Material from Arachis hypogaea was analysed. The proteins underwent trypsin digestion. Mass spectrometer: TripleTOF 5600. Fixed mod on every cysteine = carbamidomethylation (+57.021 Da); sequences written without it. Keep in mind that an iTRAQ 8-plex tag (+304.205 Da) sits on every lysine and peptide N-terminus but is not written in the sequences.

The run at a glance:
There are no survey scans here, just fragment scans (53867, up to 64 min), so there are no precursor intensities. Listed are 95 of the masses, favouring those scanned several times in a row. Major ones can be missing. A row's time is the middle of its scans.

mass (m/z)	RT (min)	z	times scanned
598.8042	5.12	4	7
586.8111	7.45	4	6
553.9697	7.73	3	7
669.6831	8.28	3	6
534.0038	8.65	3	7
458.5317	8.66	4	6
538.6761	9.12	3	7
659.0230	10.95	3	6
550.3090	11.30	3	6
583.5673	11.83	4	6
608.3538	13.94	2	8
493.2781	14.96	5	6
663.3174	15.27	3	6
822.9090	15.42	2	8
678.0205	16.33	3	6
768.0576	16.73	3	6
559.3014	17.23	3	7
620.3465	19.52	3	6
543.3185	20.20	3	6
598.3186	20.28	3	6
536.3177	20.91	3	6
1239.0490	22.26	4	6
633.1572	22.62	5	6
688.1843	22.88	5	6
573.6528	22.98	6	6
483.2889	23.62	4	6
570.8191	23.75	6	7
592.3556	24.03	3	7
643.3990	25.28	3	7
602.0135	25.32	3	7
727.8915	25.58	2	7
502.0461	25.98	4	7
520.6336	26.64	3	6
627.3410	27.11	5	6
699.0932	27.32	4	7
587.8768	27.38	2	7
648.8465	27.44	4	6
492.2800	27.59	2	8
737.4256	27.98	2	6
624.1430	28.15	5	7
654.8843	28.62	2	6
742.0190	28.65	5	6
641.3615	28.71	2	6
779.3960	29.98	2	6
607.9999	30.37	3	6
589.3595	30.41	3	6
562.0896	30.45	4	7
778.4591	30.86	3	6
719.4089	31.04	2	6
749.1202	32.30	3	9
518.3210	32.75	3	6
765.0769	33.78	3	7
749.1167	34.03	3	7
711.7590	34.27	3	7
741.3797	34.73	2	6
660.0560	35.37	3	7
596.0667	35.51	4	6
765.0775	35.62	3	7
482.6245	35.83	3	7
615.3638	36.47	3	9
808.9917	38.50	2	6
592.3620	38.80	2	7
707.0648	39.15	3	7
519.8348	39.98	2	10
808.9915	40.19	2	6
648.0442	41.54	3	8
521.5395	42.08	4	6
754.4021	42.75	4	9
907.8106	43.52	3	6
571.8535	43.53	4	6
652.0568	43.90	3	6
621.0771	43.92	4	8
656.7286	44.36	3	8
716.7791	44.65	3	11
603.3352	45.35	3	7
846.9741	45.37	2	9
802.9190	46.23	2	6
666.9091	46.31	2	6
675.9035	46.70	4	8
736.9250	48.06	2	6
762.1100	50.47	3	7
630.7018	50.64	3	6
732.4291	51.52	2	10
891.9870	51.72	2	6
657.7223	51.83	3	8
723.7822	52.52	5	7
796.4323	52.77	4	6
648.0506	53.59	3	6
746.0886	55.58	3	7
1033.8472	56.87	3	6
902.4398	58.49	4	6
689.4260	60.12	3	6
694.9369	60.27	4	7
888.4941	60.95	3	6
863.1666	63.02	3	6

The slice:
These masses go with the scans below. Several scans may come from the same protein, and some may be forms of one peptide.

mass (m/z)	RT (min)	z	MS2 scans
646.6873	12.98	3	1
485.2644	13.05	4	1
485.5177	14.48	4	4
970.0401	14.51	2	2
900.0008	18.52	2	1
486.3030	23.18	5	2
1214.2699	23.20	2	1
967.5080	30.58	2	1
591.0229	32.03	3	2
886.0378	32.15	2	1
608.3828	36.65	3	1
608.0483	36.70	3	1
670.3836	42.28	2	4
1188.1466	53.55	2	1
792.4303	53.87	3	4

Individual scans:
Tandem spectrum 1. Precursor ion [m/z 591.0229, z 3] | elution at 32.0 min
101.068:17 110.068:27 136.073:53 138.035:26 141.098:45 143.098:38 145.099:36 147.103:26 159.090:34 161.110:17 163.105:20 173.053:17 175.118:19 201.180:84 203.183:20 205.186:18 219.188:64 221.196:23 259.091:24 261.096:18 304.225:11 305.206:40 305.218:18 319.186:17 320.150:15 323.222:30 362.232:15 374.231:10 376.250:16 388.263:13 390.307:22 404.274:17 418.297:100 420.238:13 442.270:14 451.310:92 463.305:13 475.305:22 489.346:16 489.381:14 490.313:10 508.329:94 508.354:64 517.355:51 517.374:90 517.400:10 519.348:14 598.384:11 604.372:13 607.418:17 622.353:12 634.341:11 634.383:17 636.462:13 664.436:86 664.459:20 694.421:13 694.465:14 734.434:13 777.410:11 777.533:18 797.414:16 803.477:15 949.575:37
Annotation:
y1: 451.310
y2: 508.354
y3: 607.418
b1: 418.297
b2: 517.374
b3: 664.436
b4: 777.533
b6: 949.575
a1: 390.307
a2: 489.381
cleaved tag: 305.218
Leading candidate: LVFLGDQSVGK
Confidence in the match: almost certain
Source protein: Ras-related protein (Ahy_A10g050286, A0A445B900)

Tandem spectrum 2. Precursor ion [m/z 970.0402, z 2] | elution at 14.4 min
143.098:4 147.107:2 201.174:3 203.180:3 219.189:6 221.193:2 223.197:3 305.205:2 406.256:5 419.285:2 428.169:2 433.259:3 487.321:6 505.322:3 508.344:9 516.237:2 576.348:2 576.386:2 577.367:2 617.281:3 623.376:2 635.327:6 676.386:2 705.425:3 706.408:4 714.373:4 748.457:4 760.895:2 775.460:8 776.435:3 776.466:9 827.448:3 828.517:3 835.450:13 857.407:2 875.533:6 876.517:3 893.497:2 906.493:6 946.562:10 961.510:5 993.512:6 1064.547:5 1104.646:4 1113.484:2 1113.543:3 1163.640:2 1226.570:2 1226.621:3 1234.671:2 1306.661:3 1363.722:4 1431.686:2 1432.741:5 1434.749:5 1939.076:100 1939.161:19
Annotation:
y2: 508.344
y3: 623.376
y5: 835.450
y6: 906.493
y7: 993.512
y8: 1064.547
y9: 1163.640
y10: 1234.671
y11: 1363.722
y12: 1434.749
b1: 406.256
b2: 505.322
b4: 705.425
b5: 776.435
b6: 875.533
b7: 946.562
b9: 1104.646
b2-H2O: 487.321
a5: 748.457
parent-NH3^2+: 961.510
parent: 1939.076
Leading candidate: TVAEAVASAPDN(deam)GK
Confidence in the match: almost certain
Source protein: Pectinesterase (Ahy_A05g025042, A0A445D7V0)

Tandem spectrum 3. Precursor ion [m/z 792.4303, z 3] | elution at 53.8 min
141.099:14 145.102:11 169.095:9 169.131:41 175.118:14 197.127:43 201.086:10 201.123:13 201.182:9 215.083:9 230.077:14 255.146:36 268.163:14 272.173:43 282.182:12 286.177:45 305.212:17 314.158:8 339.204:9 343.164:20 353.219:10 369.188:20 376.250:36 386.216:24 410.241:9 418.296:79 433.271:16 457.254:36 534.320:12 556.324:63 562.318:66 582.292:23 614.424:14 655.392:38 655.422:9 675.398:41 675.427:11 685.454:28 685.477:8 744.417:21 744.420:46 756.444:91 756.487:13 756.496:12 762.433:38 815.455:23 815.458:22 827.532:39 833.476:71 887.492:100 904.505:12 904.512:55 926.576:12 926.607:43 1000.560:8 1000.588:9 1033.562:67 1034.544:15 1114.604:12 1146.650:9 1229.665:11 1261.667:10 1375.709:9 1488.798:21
Annotation:
y1: 175.118
y2: 272.173
y3: 386.216
y4: 457.254
y5: 556.324
y6: 655.392
y7: 756.444
y8: 887.492
y9: 1000.560
y10: 1114.604
b1: 376.250
b2: 433.271
b3: 562.318
b4: 675.398
b5: 762.433
b6: 833.476
b7: 904.505
b8: 1033.562
b9: 1146.650
b10: 1261.667
b11: 1375.709
b12: 1488.798
y2-NH3: 255.146
y3-NH3: 369.188
b5-H2O: 744.420
b6-H2O: 815.458
a3: 534.320
int LS: 201.123
int DN: 230.077
int LDN: 343.164
cleaved tag: 305.212
Leading candidate: AGELSAAELDNLMTVVANPR
Confidence in the match: almost certain
Source protein: 40S ribosomal protein S18 (Ahy_A09g041659, A0A445BDE3)
Likely co-fragmented peptide: IPVAAAVPALANDIEAPAVPVA, 3+, precursor 791.80. Ions: y3 286.177, b3 614.424, b4 685.454, b5 756.496, b6 827.532, b7 926.607

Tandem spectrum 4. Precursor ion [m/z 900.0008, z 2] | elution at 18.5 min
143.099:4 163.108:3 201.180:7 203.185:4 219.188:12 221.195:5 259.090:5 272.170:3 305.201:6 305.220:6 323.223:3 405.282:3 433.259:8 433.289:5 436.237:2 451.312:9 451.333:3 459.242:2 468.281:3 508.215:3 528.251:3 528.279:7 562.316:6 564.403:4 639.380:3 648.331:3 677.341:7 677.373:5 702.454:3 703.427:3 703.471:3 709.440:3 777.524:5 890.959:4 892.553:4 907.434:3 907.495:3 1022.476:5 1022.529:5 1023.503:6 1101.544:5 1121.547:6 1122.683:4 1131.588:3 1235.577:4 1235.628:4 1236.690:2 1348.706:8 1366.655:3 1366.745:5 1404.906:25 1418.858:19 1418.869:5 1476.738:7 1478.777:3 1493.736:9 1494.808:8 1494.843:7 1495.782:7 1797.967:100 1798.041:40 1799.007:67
Annotation:
y1: 451.312
y2: 564.403
y4: 777.524
y5: 892.553
y9: 1366.745
b2: 562.316
b3: 677.341
b5: 907.434
b6: 1022.476
b7: 1121.547
b8: 1235.577
y9-H2O: 1348.706
a1: 405.282
Leading candidate: QEDMVDVNLK
Confidence in the match: highly likely
Source protein: Ras-related protein (Ahy_A10g050286, A0A445B900)

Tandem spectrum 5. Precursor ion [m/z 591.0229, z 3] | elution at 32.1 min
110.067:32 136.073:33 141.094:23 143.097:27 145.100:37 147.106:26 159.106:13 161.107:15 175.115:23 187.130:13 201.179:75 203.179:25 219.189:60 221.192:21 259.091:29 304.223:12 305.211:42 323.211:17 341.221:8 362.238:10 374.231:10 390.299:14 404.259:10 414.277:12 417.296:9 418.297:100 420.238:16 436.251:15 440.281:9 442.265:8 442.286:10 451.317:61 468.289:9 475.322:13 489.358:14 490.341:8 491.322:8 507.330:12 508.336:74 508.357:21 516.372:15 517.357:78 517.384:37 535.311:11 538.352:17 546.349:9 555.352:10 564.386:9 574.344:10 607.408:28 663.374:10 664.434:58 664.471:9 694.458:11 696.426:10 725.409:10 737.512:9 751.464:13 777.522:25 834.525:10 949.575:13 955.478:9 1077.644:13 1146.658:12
The same precursor as scan 1 and at about the same time. Shared peaks include that scan's b1, b3, b4, b6, y1 and y3.
Annotation:
y1: 451.317
y2: 508.336
y3: 607.408
b1: 418.297
b2: 517.357
b3: 664.434
b4: 777.522
b5: 834.525
b6: 949.575
b7: 1077.644
y2-NH3: 491.322
b8-H2O: 1146.658
a1: 390.299
cleaved tag: 305.211
Leading candidate: LVFLGDQSVGK
Confidence in the match: almost certain
Source protein: Ras-related protein (Ahy_A10g050286, A0A445B900)

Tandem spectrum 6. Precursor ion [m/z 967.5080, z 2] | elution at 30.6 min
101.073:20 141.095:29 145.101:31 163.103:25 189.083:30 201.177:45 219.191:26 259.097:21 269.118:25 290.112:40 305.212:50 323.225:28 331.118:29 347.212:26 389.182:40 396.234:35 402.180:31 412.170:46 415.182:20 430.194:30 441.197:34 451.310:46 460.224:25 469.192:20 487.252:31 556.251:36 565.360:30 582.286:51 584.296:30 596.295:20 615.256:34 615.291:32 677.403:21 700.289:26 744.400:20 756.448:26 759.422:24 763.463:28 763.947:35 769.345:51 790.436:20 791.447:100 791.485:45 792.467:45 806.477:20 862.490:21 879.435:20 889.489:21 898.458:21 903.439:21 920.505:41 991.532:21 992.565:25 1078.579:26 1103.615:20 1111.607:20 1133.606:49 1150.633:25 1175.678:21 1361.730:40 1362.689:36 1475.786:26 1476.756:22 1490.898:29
Annotation: nothing assigned
Leading candidate: not identified

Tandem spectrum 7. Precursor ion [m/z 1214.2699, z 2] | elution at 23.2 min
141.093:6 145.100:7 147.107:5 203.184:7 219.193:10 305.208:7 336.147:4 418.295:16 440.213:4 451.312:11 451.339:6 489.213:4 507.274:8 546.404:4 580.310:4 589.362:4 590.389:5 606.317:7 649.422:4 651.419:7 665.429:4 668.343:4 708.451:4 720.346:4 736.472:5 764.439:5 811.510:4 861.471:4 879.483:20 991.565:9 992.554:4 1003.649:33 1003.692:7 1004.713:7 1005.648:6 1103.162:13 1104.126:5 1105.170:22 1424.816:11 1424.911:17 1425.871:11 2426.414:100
Annotation:
y1: 451.312
y4: 708.451
y7: 1003.649
b1: 418.295
b3: 590.389
b5: 764.439
b6: 879.483
b7: 992.554
b6-H2O: 861.471
Leading candidate: ITASSDLKPVVGSIK
Confidence in the match: almost certain
Source protein: Pectinesterase (Ahy_A05g025042, A0A445D7V0)

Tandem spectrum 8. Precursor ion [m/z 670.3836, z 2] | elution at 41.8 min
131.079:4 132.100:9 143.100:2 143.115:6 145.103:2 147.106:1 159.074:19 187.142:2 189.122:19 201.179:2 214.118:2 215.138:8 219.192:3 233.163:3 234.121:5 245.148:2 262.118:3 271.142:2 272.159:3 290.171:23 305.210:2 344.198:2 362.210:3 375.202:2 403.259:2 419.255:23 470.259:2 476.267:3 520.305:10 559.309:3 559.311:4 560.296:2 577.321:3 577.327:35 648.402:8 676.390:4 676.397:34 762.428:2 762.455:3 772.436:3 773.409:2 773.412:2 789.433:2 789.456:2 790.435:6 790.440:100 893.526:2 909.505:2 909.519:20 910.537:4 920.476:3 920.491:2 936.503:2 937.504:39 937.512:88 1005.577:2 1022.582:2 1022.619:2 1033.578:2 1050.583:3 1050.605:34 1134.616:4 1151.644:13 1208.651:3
Annotation:
y1: 132.100
y2: 189.122
y3: 290.171
y4: 403.259
b1: 419.255
b2: 520.305
b3: 577.327
b4: 676.390
b5: 790.435
b6: 937.504
b7: 1050.583
b8: 1151.644
b9: 1208.651
y3-H2O: 272.159
b3-H2O: 559.311
b3-NH3: 560.296
b5-H2O: 772.436
b5-NH3: 773.409
b6-NH3: 920.476
b7-NH3: 1033.578
b8-NH3: 1134.616
a4: 648.402
a6: 909.505
int GVN: 271.142
int FIT-H2O: 344.198
int FIT: 362.210
int NFI: 375.202
cleaved tag: 305.210
Leading candidate: NTGVNFITGL
Confidence in the match: almost certain
Source protein: Pectinesterase (Ahy_A05g025042, A0A445D7V0)

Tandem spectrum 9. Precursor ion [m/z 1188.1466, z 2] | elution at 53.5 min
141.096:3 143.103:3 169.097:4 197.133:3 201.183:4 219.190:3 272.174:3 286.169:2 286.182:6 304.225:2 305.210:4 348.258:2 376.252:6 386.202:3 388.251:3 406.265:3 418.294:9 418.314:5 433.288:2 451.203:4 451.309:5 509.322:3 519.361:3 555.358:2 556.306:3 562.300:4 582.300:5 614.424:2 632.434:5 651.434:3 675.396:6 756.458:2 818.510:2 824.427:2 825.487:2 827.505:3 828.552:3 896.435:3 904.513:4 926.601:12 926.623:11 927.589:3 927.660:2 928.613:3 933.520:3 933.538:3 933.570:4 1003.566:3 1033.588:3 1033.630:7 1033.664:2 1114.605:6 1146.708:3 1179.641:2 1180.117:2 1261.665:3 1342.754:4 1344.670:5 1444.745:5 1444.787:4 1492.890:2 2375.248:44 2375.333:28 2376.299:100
Same neutral mass as scan 3, at another charge and at about the same time. The peaks in common include scan 3's b1, b4, b7, b10, y2 and y10.
Annotation:
y2: 272.174
y10: 1114.605
b1: 376.252
b4: 675.396
b7: 904.513
b10: 1261.665
a1: 348.258
parent-NH3^2+: 1179.641
Leading candidate: AGELSAAELDNLMTVVANPR
Confidence in the match: highly likely
Source protein: 40S ribosomal protein S18 (Ahy_A09g041659, A0A445BDE3)

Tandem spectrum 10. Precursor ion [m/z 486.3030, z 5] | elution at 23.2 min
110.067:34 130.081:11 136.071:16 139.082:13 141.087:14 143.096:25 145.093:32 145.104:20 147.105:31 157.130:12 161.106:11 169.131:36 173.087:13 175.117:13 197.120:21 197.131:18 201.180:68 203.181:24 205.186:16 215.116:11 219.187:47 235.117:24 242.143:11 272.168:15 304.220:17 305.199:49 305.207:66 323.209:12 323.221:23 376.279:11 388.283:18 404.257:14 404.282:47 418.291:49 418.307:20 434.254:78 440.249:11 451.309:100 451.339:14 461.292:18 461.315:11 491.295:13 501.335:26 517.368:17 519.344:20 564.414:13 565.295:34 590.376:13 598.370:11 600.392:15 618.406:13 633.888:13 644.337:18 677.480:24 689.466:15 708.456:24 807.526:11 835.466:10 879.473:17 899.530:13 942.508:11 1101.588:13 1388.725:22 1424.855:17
The same neutral mass as scan 7, in a different charge state and at about the same time. Shared peaks include scan 7's b1, b3, b6 and y4.
Annotation:
y4: 708.456
y5: 807.526
b1: 418.291
b2: 519.344
b3: 590.376
b6: 879.473
b8: 1424.855
b2-H2O: 501.335
Leading candidate: ITASSDLKPVVGSIK
Confidence in the match: almost certain
Source protein: Pectinesterase (Ahy_A05g025042, A0A445D7V0)

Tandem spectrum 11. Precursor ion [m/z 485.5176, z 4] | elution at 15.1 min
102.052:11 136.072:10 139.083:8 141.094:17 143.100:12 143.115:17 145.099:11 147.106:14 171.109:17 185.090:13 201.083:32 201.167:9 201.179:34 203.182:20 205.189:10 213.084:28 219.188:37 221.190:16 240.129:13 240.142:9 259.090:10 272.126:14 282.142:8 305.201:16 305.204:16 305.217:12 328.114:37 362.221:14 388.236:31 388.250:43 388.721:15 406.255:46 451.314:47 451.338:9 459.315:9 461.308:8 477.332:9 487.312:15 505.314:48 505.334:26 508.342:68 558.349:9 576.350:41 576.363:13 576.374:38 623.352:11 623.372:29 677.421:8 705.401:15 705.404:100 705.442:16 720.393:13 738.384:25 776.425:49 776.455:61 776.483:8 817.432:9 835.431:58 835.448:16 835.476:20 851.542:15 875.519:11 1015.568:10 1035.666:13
The same neutral mass as scan 2, at another charge. Recurring here: that scan's b1, b2, b6, y2, y3 and y5.
Annotation:
y1: 451.314
y2: 508.342
y3: 623.372
y4: 738.384
y5: 835.448
b1: 406.255
b2: 505.334
b3: 576.363
b4: 705.404
b5: 776.455
b6: 875.519
y4-H2O: 720.393
y5-H2O: 817.432
b2-H2O: 487.312
b3-H2O: 558.349
b8-H2O: 1015.568
a2: 477.332
int AEA: 272.126
int PDN(deam): 328.114
Leading candidate: TVAEAVASAPDN(deam)GK
Confidence in the match: almost certain
Source protein: Pectinesterase (Ahy_A05g025042, A0A445D7V0)

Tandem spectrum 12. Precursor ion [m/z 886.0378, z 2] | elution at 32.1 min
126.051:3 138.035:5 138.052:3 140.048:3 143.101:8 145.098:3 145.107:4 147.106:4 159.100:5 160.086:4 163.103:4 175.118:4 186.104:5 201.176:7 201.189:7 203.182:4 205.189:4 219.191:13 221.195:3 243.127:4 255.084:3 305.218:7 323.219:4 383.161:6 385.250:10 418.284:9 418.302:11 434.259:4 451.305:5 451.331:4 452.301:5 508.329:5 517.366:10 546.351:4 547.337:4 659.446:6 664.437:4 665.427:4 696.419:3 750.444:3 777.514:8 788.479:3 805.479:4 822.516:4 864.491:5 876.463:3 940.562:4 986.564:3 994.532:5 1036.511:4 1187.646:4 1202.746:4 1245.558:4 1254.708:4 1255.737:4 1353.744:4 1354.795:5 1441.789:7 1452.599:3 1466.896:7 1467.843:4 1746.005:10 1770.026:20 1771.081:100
The same neutral mass as scan 1, in a different charge state and at about the same time. Shared peaks include scan 1's b1, b2 and b3.
Annotation:
y7: 994.532
y9: 1254.708
y10: 1353.744
b1: 418.302
b2: 517.366
b3: 664.437
b4: 777.514
y5-NH3: 805.479
Leading candidate: LVFLGDQSVGK
Confidence in the match: highly likely
Source protein: Ras-related protein (Ahy_A10g050286, A0A445B900)

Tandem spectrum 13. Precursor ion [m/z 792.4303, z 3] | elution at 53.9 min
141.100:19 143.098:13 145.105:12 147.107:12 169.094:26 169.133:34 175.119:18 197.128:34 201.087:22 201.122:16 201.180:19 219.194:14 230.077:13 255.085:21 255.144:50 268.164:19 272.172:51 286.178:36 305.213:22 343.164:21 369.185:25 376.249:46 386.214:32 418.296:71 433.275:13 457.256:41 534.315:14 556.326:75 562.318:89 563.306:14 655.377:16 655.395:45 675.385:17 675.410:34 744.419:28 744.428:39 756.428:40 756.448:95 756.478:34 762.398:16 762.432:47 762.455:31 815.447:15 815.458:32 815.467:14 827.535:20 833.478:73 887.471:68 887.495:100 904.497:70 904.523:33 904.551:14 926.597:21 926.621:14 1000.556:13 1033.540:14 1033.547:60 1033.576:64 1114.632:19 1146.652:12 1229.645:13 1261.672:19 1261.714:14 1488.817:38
Same precursor as scan 3 and at about the same time. The peaks in common include that scan's y2, y3, y4, y5, y6, y7, y8 and y9.
Annotation:
y1: 175.119
y2: 272.172
y3: 386.214
y4: 457.256
y5: 556.326
y6: 655.395
y7: 756.428
y8: 887.471
y9: 1000.556
y10: 1114.632
y11: 1229.645
b1: 376.249
b2: 433.275
b3: 562.318
b4: 675.410
b5: 762.432
b6: 833.478
b7: 904.497
b8: 1033.547
b9: 1146.652
b10: 1261.672
b12: 1488.817
y2-NH3: 255.144
y3-NH3: 369.185
b5-H2O: 744.419
b6-H2O: 815.458
a3: 534.315
int AE: 201.087
int LS: 201.122
int DN: 230.077
int LDN: 343.164
cleaved tag: 305.213
Leading candidate: AGELSAAELDNLMTVVANPR
Confidence in the match: almost certain
Source protein: 40S ribosomal protein S18 (Ahy_A09g041659, A0A445BDE3)

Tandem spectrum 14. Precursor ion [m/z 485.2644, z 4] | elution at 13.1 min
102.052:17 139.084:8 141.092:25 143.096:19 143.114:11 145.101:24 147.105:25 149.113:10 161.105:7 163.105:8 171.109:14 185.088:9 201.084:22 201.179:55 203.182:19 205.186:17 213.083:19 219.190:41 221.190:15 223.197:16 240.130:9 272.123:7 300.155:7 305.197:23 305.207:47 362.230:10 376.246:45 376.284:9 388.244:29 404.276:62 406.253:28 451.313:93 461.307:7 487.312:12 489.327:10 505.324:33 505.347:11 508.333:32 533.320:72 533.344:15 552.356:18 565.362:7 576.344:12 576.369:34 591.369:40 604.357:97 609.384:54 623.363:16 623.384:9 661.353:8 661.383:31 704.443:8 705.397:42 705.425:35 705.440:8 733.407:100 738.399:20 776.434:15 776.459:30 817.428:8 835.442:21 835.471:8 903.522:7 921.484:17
Against scan 11, this peptide measures about 1.01 Da lighter. Shared peaks include scan 11's b1, b2, b3, b4, y1 and y2.
Annotation:
y1: 451.313
y2: 508.333
b1: 406.253
b2: 505.324
b3: 576.369
b4: 705.397
b5: 776.434
y5-NH3: 817.428
b2-H2O: 487.312
cleaved tag: 305.207
Leading candidate: TVAEAVASAPDNGK
Confidence in the match: highly likely
Source protein: Pectinesterase (Ahy_A05g025042, A0A445D7V0)

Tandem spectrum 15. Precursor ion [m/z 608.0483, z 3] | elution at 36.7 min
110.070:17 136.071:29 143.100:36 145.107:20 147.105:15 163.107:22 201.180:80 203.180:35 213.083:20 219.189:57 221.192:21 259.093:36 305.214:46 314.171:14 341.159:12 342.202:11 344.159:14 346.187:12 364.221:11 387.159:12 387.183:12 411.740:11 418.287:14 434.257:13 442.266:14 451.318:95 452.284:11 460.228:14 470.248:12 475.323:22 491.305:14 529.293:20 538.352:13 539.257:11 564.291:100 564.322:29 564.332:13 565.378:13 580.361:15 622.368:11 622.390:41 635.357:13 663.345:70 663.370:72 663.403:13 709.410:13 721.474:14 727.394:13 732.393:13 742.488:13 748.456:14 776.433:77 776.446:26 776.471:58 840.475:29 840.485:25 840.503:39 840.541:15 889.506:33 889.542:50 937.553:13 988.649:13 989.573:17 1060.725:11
Annotation:
y1: 451.318
y3: 622.390
b3: 564.291
b4: 663.370
b5: 776.446
b6: 889.542
a5: 748.456
cleaved tag: 305.214
Leading candidate: GSDVIIVLVGNK
Confidence in the match: almost certain
Source protein: Ras-related protein (Ahy_A10g050286, A0A445B900)

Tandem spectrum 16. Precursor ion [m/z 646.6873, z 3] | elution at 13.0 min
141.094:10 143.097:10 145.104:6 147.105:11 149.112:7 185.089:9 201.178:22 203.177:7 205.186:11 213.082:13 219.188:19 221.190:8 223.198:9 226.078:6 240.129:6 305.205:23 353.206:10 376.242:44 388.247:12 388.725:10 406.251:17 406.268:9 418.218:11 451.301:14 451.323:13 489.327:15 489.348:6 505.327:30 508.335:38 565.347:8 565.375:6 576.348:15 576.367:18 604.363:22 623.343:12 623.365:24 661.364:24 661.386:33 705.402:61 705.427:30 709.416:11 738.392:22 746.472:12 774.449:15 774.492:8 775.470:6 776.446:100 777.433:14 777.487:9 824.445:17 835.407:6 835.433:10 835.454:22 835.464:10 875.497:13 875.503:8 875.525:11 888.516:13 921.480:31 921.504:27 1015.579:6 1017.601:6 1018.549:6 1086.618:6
Same neutral mass as scan 14, at another charge and at about the same time. The peaks in common include that scan's b2, b3, b4, b5, y1 and y2.
Annotation:
y1: 451.323
y2: 508.335
b1: 406.268
b2: 505.327
b3: 576.367
b4: 705.402
b5: 776.446
b6: 875.503
b8-H2O: 1015.579
b9-H2O: 1086.618
Leading candidate: TVAEAVASAPDNGK
Confidence in the match: highly likely
Source protein: Pectinesterase (Ahy_A05g025042, A0A445D7V0)

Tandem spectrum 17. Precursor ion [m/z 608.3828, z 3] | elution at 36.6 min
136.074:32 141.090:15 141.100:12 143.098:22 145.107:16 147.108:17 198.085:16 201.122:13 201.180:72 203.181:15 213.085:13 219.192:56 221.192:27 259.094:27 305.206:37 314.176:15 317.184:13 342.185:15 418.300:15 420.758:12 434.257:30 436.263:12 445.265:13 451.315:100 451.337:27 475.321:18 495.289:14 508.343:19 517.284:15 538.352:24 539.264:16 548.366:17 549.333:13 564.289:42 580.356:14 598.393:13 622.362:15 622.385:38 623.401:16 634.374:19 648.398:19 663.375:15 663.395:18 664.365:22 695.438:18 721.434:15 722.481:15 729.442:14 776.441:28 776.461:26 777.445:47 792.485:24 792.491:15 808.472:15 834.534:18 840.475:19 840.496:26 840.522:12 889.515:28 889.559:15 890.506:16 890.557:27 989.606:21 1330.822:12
Annotation:
y1: 451.315
y3: 622.385
y4: 721.434
y5: 834.534
b3: 564.289
b5: 776.441
b6: 889.515
b5 M+1: 777.445
Leading candidate: GSDVIIVLVGNK as its M+1 isotope
Confidence in the match: almost certain
Source protein: Ras-related protein (Ahy_A10g050286, A0A445B900)

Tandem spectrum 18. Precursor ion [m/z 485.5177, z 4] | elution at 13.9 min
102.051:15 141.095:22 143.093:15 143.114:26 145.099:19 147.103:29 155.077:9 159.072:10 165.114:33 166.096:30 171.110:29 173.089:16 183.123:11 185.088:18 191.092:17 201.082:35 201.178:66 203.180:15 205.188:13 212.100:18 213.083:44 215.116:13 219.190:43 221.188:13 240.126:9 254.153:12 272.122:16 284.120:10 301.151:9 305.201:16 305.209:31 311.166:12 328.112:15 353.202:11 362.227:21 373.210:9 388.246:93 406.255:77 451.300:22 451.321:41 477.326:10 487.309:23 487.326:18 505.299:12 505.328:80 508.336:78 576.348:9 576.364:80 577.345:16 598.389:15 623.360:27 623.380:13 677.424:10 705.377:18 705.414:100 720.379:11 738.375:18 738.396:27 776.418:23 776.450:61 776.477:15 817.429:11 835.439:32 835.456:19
Same precursor as scan 11. The peaks in common include scan 11's b3, b4, b5, y1, y2, y3, y4 and y5.
Annotation:
y1: 451.321
y2: 508.336
y3: 623.360
y4: 738.396
y5: 835.439
b1: 406.255
b2: 505.328
b3: 576.364
b4: 705.414
b5: 776.450
y4-H2O: 720.379
y5-H2O: 817.429
b2-H2O: 487.326
a2: 477.326
int AEA: 272.122
int PDN(deam): 328.112
cleaved tag: 305.209
Leading candidate: TVAEAVASAPDN(deam)GK
Confidence in the match: almost certain
Source protein: Pectinesterase (Ahy_A05g025042, A0A445D7V0)

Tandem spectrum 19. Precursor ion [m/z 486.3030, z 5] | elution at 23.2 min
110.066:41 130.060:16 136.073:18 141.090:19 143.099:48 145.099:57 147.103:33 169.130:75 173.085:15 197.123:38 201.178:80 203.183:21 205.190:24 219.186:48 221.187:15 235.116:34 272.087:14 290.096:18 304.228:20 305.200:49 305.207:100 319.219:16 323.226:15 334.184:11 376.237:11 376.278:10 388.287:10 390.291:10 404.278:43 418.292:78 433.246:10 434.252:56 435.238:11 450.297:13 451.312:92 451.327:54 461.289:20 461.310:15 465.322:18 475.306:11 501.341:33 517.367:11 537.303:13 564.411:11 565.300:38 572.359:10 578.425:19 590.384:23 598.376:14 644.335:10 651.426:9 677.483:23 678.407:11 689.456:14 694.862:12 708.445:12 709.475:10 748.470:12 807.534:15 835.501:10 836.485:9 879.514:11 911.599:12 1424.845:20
Same precursor as scan 10 and at about the same time. Recurring here: that scan's b1, b3, b8, y4 and y5.
Annotation:
y1: 451.312
y2: 564.411
y3: 651.426
y4: 708.445
y5: 807.534
b1: 418.292
b3: 590.384
b8: 1424.845
y8-H2O^2+: 709.475
b2-H2O: 501.341
b3-H2O: 572.359
a1: 390.291
cleaved tag: 305.207
Leading candidate: ITASSDLKPVVGSIK
Confidence in the match: almost certain
Source protein: Pectinesterase (Ahy_A05g025042, A0A445D7V0)

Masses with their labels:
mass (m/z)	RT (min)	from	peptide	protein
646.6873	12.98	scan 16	TVAEAVASAPDNGK	Pectinesterase (A0A445D7V0)
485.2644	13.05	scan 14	TVAEAVASAPDNGK	Pectinesterase (A0A445D7V0)
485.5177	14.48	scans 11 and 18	TVAEAVASAPDN(deam)GK	Pectinesterase (A0A445D7V0)
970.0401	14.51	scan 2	TVAEAVASAPDN(deam)GK	Pectinesterase (A0A445D7V0)
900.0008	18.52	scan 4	QEDMVDVNLK	Ras-related protein (A0A445B900)
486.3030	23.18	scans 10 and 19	ITASSDLKPVVGSIK	Pectinesterase (A0A445D7V0)
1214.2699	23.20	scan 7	ITASSDLKPVVGSIK	Pectinesterase (A0A445D7V0)
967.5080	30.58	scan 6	unassigned	-
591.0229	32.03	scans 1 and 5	LVFLGDQSVGK	Ras-related protein (A0A445B900)
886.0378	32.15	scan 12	LVFLGDQSVGK	Ras-related protein (A0A445B900)
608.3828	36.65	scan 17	GSDVIIVLVGNK as its M+1 isotope	Ras-related protein (A0A445B900)
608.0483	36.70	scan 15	GSDVIIVLVGNK	Ras-related protein (A0A445B900)
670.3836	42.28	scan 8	NTGVNFITGL	Pectinesterase (A0A445D7V0)
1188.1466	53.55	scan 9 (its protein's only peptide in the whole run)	AGELSAAELDNLMTVVANPR	40S ribosomal protein S18 (A0A445BDE3) (rests on one peptide)
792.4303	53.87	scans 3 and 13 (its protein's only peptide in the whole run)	AGELSAAELDNLMTVVANPR	40S ribosomal protein S18 (A0A445BDE3) (rests on one peptide)

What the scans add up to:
- Scans 1, 4, 5, 12, 15 and 17: 3 peptides of Ras-related protein (Ahy_A10g050286, A0A445B900). These scans cover residues 12-22, 112-123 and 181-190 of its 207 residues.
- Scans 2, 7, 8, 10, 11, 14, 16, 18 and 19: 3 peptides of Pectinesterase (Ahy_A05g025042, A0A445D7V0). These scans cover residues 253-266, 438-452 and 544-553 of its 553 residues.